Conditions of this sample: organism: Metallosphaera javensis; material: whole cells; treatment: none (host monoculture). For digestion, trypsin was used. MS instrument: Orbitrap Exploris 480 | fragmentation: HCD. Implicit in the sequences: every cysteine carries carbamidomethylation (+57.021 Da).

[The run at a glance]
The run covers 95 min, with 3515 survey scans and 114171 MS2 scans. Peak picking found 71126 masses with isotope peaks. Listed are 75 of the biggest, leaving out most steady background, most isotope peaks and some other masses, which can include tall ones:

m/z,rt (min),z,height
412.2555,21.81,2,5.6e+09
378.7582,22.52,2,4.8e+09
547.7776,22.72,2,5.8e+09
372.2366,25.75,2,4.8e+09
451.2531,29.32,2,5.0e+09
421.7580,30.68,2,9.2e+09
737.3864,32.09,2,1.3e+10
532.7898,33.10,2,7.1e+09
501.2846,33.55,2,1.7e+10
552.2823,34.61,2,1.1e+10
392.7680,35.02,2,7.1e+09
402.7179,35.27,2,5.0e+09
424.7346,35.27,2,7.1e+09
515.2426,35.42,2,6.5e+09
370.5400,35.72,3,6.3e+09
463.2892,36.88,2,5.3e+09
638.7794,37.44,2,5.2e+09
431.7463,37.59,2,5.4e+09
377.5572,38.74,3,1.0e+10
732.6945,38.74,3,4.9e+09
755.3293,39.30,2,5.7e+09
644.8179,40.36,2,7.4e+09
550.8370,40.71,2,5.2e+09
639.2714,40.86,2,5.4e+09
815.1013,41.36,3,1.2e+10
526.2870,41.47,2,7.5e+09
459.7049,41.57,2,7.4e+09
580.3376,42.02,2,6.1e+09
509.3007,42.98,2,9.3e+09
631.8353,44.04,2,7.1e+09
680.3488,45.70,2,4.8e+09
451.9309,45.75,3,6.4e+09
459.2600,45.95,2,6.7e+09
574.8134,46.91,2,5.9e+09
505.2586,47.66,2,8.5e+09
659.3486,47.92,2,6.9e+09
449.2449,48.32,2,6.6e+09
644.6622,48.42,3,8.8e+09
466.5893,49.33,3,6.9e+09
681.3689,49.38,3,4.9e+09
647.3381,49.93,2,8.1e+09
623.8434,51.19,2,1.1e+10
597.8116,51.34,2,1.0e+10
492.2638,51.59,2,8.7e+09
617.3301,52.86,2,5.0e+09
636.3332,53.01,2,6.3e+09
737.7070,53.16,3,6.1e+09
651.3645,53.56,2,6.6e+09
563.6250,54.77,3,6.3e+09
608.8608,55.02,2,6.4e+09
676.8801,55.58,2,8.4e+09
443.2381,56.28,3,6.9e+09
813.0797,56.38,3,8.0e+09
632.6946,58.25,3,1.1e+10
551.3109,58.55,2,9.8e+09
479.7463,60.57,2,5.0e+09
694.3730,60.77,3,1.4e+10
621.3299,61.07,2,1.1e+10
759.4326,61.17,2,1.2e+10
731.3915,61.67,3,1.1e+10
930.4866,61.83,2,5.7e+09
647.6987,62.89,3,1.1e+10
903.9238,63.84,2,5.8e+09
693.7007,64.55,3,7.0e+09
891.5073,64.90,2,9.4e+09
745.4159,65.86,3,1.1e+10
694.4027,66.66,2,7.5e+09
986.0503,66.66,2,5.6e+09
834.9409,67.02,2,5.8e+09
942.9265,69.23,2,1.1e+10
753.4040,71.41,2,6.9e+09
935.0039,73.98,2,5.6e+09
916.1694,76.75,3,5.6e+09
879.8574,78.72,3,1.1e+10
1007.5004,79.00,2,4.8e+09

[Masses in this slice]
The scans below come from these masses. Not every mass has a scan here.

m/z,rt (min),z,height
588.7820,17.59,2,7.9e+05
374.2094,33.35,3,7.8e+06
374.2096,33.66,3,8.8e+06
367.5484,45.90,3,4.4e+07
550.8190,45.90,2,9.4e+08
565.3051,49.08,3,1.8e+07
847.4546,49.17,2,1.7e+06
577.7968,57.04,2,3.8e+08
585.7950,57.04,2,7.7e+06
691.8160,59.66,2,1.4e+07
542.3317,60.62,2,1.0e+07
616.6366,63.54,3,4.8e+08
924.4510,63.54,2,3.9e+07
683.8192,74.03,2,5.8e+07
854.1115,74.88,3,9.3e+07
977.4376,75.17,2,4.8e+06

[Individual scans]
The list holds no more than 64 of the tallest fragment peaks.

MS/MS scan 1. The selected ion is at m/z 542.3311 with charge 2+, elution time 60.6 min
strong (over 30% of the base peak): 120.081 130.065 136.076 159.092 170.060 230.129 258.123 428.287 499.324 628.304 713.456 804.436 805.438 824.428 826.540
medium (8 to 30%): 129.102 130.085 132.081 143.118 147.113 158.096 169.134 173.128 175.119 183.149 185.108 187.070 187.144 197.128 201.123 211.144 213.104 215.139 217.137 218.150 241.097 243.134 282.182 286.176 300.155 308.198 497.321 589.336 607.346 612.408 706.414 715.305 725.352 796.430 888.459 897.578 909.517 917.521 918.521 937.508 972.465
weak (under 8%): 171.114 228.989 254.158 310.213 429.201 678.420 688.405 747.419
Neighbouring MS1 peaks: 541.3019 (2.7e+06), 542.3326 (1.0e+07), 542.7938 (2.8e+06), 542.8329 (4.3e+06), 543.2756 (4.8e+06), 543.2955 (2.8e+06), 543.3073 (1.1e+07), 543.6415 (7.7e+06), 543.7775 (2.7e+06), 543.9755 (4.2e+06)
Assignment: WALTLAPIAK (confident)
Fragment matches: 129.102 -> y1-H2O; 130.085 -> y1-NH3; 147.113 -> y1; 159.092 -> imm. W; 201.123 -> y2-NH3; 218.150 -> y2; 230.129 -> a2; 258.123 -> b2; 282.182 -> internal LAP; 286.176 -> internal ALT; 428.287 -> y4; 499.324 -> y5; 612.408 -> y6; 713.456 -> y7; 826.540 -> y8; 897.578 -> y9

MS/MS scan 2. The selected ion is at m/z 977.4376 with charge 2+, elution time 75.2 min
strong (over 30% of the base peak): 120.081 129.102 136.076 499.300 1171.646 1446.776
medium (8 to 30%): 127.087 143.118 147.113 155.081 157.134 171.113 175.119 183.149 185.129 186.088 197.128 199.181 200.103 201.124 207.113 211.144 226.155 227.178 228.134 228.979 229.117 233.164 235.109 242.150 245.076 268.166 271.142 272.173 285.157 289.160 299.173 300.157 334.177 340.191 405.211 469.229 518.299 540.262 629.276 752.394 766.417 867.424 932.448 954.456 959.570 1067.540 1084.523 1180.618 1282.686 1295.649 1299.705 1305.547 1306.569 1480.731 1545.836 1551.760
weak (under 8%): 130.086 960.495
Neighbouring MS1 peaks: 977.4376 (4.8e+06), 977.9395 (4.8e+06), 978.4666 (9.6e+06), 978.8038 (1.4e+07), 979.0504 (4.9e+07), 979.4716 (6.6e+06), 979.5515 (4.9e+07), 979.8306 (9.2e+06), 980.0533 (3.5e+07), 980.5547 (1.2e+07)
Assignment: LFDSSVEEDFYWNFR (possible)
Fragment matches: 120.081 -> imm. F; 136.076 -> imm. Y; 175.119 -> y1; 233.164 -> a2; 932.448 -> y6; 1305.547 -> y9

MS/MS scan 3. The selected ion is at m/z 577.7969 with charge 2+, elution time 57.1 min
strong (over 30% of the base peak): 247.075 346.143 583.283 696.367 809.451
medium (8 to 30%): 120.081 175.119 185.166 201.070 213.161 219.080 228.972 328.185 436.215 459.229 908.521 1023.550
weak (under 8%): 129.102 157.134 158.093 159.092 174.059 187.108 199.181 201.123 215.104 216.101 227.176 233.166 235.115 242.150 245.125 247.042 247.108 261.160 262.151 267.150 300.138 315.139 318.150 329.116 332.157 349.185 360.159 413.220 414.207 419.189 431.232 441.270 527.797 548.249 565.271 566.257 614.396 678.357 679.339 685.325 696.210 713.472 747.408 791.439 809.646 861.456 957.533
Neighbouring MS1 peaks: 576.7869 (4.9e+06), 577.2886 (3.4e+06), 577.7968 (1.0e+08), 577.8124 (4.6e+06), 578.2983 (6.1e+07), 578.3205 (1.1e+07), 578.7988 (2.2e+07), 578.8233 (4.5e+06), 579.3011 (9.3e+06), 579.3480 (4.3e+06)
Assignment: MDVLIFSSSR (confident)
Fragment matches: 120.081 -> imm. F; 158.093 -> y1-NH3; 175.119 -> y1; 185.166 -> internal VL-CO; 187.108 -> internal DV-CO; 199.181 -> internal LI-CO; 213.161 -> internal VL; 215.104 -> internal DV; 219.080 -> a2; 227.176 -> internal LI; 233.166 -> internal IF-CO; 245.125 -> y2-NH3; 247.075 -> b2; 261.160 -> internal IF; 262.151 -> y2; 318.150 -> a3; 328.185 -> internal DVL; 332.157 -> y3-NH3; 346.143 -> b3; 349.185 -> y3; 419.189 -> y4-NH3; 431.232 -> a4; 436.215 -> y4; 441.270 -> internal DVLI; 459.229 -> b4; 565.271 -> y5-H2O; 566.257 -> y5-NH3; 583.283 -> y5; 678.357 -> y6-H2O; 679.339 -> y6-NH3; 696.367 -> y6; 791.439 -> y7-H2O; 809.451 -> y7; 908.521 -> y8; 1023.550 -> y9

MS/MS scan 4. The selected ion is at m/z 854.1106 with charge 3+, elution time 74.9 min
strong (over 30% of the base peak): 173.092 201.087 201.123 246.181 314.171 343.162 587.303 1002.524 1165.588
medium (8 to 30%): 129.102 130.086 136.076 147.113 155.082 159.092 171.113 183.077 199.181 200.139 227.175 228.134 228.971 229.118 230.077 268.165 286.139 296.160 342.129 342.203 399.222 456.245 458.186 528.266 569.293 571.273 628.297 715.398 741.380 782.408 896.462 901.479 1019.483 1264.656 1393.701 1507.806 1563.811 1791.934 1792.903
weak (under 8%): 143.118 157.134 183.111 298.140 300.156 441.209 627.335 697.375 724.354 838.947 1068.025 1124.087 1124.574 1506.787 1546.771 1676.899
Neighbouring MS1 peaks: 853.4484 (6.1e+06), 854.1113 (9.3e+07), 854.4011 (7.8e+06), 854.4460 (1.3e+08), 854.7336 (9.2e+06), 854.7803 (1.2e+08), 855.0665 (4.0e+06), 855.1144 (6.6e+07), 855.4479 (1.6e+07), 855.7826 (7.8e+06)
Assignment: EAILDNIDLGLEVYTWKPEDVK (confident)
Fragment matches: 129.102 -> y1-H2O; 130.086 -> y1-NH3; 136.076 -> imm. Y; 143.118 -> internal LG-CO; 147.113 -> y1; 159.092 -> imm. W; 171.113 -> internal LG; 173.092 -> a2; 183.077 -> b2-H2O; 199.181 -> internal IL-CO; 200.139 -> internal NI-CO; 201.087 -> b2; 201.123 -> internal LD-CO; 227.175 -> internal IL; 228.134 -> internal NI; 229.118 -> internal LD; 230.077 -> internal DN; 246.181 -> y2; 286.139 -> internal DLG; 296.160 -> b3-H2O; 300.156 -> internal GLE; 314.171 -> b3; 342.129 -> internal PED; 342.203 -> internal ILD; 343.162 -> internal LDN; 399.222 -> internal IDLG; 456.245 -> internal ILDN; 458.186 -> internal DNID; 569.293 -> y5-H2O; 587.303 -> y5; 715.398 -> y6; 782.408 -> y13^2; 838.947 -> y14^2; 896.462 -> y15^2; 901.479 -> y7; 1002.524 -> y8; 1124.087 -> y19^2; 1165.588 -> y9; 1264.656 -> y10; 1393.701 -> y11; 1506.787 -> y12; 1546.771 -> y13-NH3; 1563.811 -> y13; 1676.899 -> y14

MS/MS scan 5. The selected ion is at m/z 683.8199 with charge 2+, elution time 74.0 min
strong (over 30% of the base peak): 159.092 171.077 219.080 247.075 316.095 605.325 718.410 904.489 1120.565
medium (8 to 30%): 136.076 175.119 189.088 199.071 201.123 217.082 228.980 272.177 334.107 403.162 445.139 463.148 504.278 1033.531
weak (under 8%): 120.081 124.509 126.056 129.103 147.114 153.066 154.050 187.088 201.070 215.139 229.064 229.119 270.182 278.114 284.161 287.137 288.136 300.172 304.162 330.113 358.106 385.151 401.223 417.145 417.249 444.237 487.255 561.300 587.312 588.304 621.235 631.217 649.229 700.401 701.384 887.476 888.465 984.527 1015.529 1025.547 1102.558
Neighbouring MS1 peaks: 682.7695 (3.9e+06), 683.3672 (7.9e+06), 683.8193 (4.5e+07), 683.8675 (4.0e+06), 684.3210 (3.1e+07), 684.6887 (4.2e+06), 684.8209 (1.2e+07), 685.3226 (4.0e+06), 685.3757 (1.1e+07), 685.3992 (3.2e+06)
Assignment: DMSEWITSLER (confident)
Fragment matches: 159.092 -> imm. W; 171.077 -> internal TS-H2O; 175.119 -> y1; 189.088 -> internal TS; 199.071 -> internal SE-H2O; 201.123 -> internal SL; 215.139 -> internal IT; 217.082 -> internal SE; 219.080 -> a2; 229.064 -> b2-H2O; 247.075 -> b2; 272.177 -> internal WI-CO; 287.137 -> y2-NH3; 300.172 -> internal WI; 304.162 -> y2; 316.095 -> b3-H2O; 334.107 -> b3; 385.151 -> internal SEW-H2O; 403.162 -> internal SEW; 417.249 -> y3; 444.237 -> y7-NH3^2; 445.139 -> b4-H2O; 463.148 -> b4; 487.255 -> y4-NH3; 504.278 -> y4; 587.312 -> y5-H2O; 588.304 -> y5-NH3; 605.325 -> y5; 621.235 -> a5; 631.217 -> b5-H2O; 649.229 -> b5; 700.401 -> y6-H2O; 701.384 -> y6-NH3; 718.410 -> y6; 904.489 -> y7; 1015.529 -> y8-H2O; 1033.531 -> y8; 1102.558 -> y9-H2O; 1120.565 -> y9

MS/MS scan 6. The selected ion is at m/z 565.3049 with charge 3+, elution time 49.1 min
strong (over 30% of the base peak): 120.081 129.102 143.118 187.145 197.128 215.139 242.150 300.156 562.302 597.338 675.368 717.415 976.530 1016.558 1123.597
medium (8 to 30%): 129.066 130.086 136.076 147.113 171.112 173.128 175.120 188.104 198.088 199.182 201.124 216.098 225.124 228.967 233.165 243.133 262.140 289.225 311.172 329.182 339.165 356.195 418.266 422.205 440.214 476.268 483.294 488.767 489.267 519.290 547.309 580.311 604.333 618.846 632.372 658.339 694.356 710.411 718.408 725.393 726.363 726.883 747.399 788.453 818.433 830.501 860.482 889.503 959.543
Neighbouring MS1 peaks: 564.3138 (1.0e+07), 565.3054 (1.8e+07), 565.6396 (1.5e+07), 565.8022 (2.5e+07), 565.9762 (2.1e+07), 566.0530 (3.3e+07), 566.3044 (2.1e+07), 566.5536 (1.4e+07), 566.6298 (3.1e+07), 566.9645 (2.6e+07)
Assignment: ELNTLFSTLQEEK[Methyl]K (probable)
Fragment matches: 120.081 -> imm. F; 129.102 -> y1-H2O; 130.086 -> y1-NH3; 147.113 -> y1; 188.104 -> internal NT-CO; 198.088 -> internal NT-H2O; 201.124 -> y3-NH3^2; 215.139 -> a2; 216.098 -> internal NT; 225.124 -> b2-H2O; 242.150 -> internal LQ; 243.133 -> b2; 289.225 -> y2; 329.182 -> a3; 339.165 -> b3-H2O; 418.266 -> y3; 440.214 -> b4-H2O; 488.767 -> y8^2; 489.267 -> y8^2 13C; 547.309 -> y4; 562.302 -> y9^2; 618.846 -> y10^2; 658.339 -> y5-NH3; 675.368 -> y5; 788.453 -> y6; 889.503 -> y7; 976.530 -> y8; 1123.597 -> y9

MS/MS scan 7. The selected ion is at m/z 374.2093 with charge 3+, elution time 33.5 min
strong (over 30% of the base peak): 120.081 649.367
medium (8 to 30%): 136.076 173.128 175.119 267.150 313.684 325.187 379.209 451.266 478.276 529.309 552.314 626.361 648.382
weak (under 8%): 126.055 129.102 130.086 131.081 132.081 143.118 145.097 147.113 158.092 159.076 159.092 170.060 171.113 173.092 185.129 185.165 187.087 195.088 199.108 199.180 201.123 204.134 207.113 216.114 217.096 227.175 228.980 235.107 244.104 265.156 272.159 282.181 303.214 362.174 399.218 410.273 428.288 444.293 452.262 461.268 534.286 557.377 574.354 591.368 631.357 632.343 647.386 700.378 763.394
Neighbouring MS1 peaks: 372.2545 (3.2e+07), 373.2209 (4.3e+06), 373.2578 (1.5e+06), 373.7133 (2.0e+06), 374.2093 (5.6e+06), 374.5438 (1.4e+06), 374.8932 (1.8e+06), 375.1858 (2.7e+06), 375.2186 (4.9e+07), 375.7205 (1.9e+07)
Assignment: FFSLPPEKR (probable)
Fragment matches: 120.081 -> imm. F; 158.092 -> y1-NH3; 175.119 -> y1; 265.156 -> y4^2; 267.150 -> a2; 303.214 -> y2; 313.684 -> y5^2; 325.187 -> y8^3; 529.309 -> y4; 626.361 -> y5

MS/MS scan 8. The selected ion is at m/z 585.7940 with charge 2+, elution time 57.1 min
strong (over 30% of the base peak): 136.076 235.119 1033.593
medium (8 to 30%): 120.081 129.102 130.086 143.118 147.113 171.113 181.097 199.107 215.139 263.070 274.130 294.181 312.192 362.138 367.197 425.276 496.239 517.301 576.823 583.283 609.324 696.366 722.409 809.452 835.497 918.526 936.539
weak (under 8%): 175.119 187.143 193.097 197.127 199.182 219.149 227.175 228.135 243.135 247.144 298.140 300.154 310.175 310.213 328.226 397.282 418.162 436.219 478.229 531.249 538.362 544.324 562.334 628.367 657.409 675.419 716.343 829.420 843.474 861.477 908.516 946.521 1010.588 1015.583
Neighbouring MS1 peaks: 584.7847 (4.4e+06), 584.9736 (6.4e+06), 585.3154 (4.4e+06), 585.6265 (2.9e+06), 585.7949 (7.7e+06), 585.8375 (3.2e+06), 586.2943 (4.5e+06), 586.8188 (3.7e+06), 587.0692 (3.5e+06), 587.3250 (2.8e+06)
Compared with scan 3, the neutral mass is about 15.99 Da heavier. The peaks in common include that scan's y1, y4, y5, y6, y7 and y8. Shifted by that mass: that scan's b2 to 263.070, b3 to 362.138.
Assignment: M[Oxidation]DVLIFSSSR (probable)
Fragment matches: 120.081 -> imm. F; 175.119 -> y1; 263.070 -> b2; 298.140 -> b3-CH4SO; 362.138 -> b3; 436.219 -> y4; 583.283 -> y5; 696.366 -> y6; 809.452 -> y7; 908.516 -> y8

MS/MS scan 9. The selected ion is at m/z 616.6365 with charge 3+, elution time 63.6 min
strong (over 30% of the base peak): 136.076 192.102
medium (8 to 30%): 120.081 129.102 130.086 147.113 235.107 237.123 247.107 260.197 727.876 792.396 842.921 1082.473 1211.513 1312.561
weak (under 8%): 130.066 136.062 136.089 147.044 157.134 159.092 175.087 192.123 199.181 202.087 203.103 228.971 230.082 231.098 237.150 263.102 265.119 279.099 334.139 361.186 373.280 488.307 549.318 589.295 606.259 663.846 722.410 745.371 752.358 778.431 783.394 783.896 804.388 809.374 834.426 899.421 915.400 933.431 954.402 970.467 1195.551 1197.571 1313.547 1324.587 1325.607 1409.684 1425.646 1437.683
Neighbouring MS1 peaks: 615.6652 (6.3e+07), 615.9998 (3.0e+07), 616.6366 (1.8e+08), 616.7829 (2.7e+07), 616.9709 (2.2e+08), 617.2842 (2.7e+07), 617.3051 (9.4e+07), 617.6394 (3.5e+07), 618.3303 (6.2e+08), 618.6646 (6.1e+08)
Assignment: YTEGAFRDWAYDLIK (confident)
Fragment matches: 120.081 -> imm. F; 129.102 -> y1-H2O; 130.086 -> y1-NH3; 136.076 -> imm. Y; 147.113 -> y1; 159.092 -> imm. W; 203.103 -> internal TE-CO; 231.098 -> internal TE; 235.107 -> internal AY; 237.123 -> a2; 247.107 -> b2-H2O; 260.197 -> y2; 265.119 -> b2; 279.099 -> internal YD; 373.280 -> y3; 488.307 -> y4; 663.846 -> y10^2; 722.410 -> y6; 727.876 -> y12^2; 783.394 -> y13-H2O^2; 783.896 -> y13-H2O^2 13C; 792.396 -> y13^2; 842.921 -> y14^2
Probable co-eluting peptide: DFAFYLDGER [z=2] - 263.102 -> b2; 334.139 -> b3; 361.186 -> y3; 589.295 -> y5; 752.358 -> y6; 899.421 -> y7; 970.467 -> y8

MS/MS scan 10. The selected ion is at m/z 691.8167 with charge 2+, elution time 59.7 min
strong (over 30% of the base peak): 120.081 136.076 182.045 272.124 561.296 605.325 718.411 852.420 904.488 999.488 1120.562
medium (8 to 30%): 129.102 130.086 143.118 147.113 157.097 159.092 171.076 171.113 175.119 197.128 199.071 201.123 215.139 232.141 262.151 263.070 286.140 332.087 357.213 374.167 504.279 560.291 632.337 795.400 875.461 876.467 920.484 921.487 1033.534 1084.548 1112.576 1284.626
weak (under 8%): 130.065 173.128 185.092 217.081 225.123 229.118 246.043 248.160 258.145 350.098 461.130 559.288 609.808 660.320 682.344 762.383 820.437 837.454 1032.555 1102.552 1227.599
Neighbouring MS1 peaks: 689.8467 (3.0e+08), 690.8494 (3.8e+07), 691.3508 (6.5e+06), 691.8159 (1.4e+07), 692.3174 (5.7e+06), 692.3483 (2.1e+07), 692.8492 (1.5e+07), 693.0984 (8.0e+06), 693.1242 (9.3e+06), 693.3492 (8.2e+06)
Compared with scan 5, this peptide measures about 15.99 Da heavier. Recurring here: that scan's y1, y4, y5, y6, y7, y8 and y9. Moved by the same mass: that scan's b2 to 263.070, b3 to 350.098.
Assignment: DM[Oxidation]SEWITSLER (confident)
Fragment matches: 159.092 -> imm. W; 175.119 -> y1; 199.071 -> b2-CH4SO; 263.070 -> b2; 332.087 -> b3-H2O; 350.098 -> b3; 461.130 -> b4-H2O; 504.279 -> y4; 605.325 -> y5; 718.411 -> y6; 904.488 -> y7; 1033.534 -> y8; 1102.552 -> y9-H2O; 1120.562 -> y9

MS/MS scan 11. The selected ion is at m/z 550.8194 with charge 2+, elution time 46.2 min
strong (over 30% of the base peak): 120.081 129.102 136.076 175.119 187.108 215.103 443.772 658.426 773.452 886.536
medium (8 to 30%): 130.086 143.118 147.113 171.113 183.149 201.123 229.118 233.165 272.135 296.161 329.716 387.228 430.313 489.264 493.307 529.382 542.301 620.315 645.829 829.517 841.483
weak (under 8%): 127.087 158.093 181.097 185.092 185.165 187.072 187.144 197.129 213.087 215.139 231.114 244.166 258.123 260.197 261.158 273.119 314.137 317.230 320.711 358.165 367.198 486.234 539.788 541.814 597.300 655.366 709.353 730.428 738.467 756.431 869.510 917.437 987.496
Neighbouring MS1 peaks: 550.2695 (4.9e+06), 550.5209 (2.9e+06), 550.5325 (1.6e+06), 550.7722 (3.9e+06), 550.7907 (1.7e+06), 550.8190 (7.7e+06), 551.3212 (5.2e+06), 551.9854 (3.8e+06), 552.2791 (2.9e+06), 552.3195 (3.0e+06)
Assignment: DLVDEIIKR (confident)
Fragment matches: 158.093 -> y1-NH3; 175.119 -> y1; 201.123 -> a2; 229.118 -> b2; 320.711 -> y5-H2O^2; 329.716 -> y5^2; 387.228 -> y6^2; 493.307 -> y8^2; 529.382 -> y4; 541.814 -> precursor-H2O^2; 542.301 -> precursor-NH3^2; 658.426 -> y5; 756.431 -> y6-NH3; 773.452 -> y6

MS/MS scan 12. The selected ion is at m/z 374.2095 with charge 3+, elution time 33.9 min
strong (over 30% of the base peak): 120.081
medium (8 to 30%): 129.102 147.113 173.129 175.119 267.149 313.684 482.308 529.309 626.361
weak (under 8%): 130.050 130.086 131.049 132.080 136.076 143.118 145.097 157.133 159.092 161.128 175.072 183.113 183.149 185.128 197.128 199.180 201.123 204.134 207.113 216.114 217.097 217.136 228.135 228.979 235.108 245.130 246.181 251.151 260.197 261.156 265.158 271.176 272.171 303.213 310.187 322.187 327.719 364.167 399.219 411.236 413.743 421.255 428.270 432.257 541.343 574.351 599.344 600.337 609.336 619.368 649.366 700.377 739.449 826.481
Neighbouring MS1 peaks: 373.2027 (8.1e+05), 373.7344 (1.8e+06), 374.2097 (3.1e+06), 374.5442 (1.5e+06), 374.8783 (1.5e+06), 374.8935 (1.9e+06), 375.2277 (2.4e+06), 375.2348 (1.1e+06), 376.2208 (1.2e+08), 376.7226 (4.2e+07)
The same precursor as scan 7 and at about the same time. Shared peaks include that scan's y1, y2, y4, y4^2, y5 and y5^2.
Assignment: FFSLPPEKR (confident)
Fragment matches: 120.081 -> imm. F; 173.129 -> internal SL-CO; 175.119 -> y1; 183.113 -> internal SL-H2O; 201.123 -> internal SL; 207.113 -> internal FS-CO; 217.097 -> internal FS-H2O; 235.108 -> internal FS; 265.158 -> y4^2; 267.149 -> a2; 303.213 -> y2; 313.684 -> y5^2; 364.167 -> b3-H2O; 413.743 -> y7^2; 432.257 -> y3; 529.309 -> y4; 609.336 -> y5-NH3; 626.361 -> y5; 739.449 -> y6; 826.481 -> y7

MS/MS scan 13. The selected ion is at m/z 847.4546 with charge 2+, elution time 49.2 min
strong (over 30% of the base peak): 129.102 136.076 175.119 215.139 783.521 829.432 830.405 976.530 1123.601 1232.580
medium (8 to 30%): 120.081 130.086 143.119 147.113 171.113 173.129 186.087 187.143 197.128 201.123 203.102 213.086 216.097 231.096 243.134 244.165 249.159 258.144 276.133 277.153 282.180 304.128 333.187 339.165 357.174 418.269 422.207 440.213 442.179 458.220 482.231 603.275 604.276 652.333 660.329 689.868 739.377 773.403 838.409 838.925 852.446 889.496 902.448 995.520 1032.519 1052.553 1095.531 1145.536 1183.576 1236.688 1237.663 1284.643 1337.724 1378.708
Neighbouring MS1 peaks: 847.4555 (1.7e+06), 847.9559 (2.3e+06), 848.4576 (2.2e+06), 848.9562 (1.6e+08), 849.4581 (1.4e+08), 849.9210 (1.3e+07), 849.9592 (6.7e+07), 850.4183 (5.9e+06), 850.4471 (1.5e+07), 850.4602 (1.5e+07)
Same neutral mass as scan 6, in a different charge state and at about the same time. Shared peaks include scan 6's b2, y1, y3, y7, y8 and y9.
Assignment: ELNTLFSTLQEEK[Methyl]K (likely) or ELNTLFSTLQEE[Methyl]KK (unlikely)
Positional isomers that this scan does not fully resolve.
Fragment matches for the first candidate: 120.081 -> imm. F; 129.102 -> y1-H2O; 130.086 -> y1-NH3; 147.113 -> y1; 215.139 -> a2; 243.134 -> b2; 339.165 -> b3-H2O; 357.174 -> b3; 418.269 -> y3; 440.213 -> b4-H2O; 458.220 -> b4; 838.925 -> precursor-NH3^2; 889.496 -> y7; 976.530 -> y8; 1123.601 -> y9; 1236.688 -> y10; 1337.724 -> y11

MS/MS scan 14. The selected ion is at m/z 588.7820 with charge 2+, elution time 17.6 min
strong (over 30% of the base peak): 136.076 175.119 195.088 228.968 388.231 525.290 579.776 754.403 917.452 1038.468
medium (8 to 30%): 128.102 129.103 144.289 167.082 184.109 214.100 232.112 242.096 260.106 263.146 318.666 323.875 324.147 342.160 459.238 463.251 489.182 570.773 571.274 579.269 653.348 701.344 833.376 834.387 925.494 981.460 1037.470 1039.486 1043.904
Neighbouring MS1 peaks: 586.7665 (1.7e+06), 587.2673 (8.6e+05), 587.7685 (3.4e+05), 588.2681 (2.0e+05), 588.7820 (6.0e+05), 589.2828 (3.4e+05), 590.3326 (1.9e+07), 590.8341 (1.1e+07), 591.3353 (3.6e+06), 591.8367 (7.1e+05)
Assignment: QMYTQHGGVR (confident)
Fragment matches: 136.076 -> imm. Y; 175.119 -> y1; 195.088 -> internal HG; 232.112 -> a2; 242.096 -> b2-H2O; 260.106 -> b2; 263.146 -> y5^2; 318.666 -> y6-NH3^2; 388.231 -> y4; 459.238 -> y8^2; 525.290 -> y5; 579.776 -> precursor-H2O^2; 653.348 -> y6; 754.403 -> y7; 917.452 -> y8

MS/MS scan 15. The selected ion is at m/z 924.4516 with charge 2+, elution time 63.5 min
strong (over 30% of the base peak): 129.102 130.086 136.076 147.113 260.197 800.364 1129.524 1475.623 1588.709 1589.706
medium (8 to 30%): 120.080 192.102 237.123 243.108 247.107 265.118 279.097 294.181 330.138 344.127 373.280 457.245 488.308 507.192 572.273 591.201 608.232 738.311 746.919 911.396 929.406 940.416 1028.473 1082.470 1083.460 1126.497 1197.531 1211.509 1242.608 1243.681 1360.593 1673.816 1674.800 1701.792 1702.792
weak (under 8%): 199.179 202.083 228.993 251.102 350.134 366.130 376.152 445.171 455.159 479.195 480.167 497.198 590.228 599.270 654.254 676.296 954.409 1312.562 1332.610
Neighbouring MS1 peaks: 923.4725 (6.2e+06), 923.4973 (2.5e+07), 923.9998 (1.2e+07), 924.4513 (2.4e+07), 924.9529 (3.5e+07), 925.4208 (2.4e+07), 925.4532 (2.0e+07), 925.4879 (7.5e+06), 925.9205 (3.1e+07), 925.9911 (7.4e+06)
The same neutral mass as scan 9, at another charge and at about the same time. The peaks in common include scan 9's b2, y1, y2, y3 and y4.
Assignment: YTEGAFRDWAYDLIK (confident)
Fragment matches: 120.080 -> imm. F; 129.102 -> y1-H2O; 130.086 -> y1-NH3; 136.076 -> imm. Y; 147.113 -> y1; 237.123 -> a2; 247.107 -> b2-H2O; 260.197 -> y2; 265.118 -> b2; 350.134 -> internal AYD; 373.280 -> y3; 376.152 -> b3-H2O; 488.308 -> y4; 599.270 -> b10^2; 738.311 -> b12^2; 940.416 -> b8; 1126.497 -> b9; 1197.531 -> b10; 1332.610 -> a11; 1360.593 -> b11; 1475.623 -> b12; 1588.709 -> b13; 1589.706 -> b13 13C; 1701.792 -> b14; 1702.792 -> b14 13C
Probable co-eluting peptide: YDSNQITVEPMDYFK [z=2] - 279.097 -> b2; 294.181 -> y2; 366.130 -> b3; 457.245 -> y3; 572.273 -> y4; 608.232 -> b5; 800.364 -> y6; 929.406 -> y7; 1028.473 -> y8; 1129.524 -> y9; 1242.608 -> y10

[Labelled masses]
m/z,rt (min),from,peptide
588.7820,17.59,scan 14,QMYTQHGGVR
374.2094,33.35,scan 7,FFSLPPEKR
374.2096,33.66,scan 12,FFSLPPEKR
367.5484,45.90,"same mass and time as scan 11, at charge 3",DLVDEIIKR
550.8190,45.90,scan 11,DLVDEIIKR
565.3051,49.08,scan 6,ELNTLFSTLQEEK[Methyl]K
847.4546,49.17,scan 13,ELNTLFSTLQEEK[Methyl]K (site uncertain)
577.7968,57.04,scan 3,MDVLIFSSSR
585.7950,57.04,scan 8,M[Oxidation]DVLIFSSSR
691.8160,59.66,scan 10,DM[Oxidation]SEWITSLER
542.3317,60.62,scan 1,WALTLAPIAK
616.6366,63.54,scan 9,YTEGAFRDWAYDLIK
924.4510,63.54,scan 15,YTEGAFRDWAYDLIK
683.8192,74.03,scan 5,DMSEWITSLER
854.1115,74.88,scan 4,EAILDNIDLGLEVYTWKPEDVK
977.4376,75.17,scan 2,LFDSSVEEDFYWNFR (uncertain)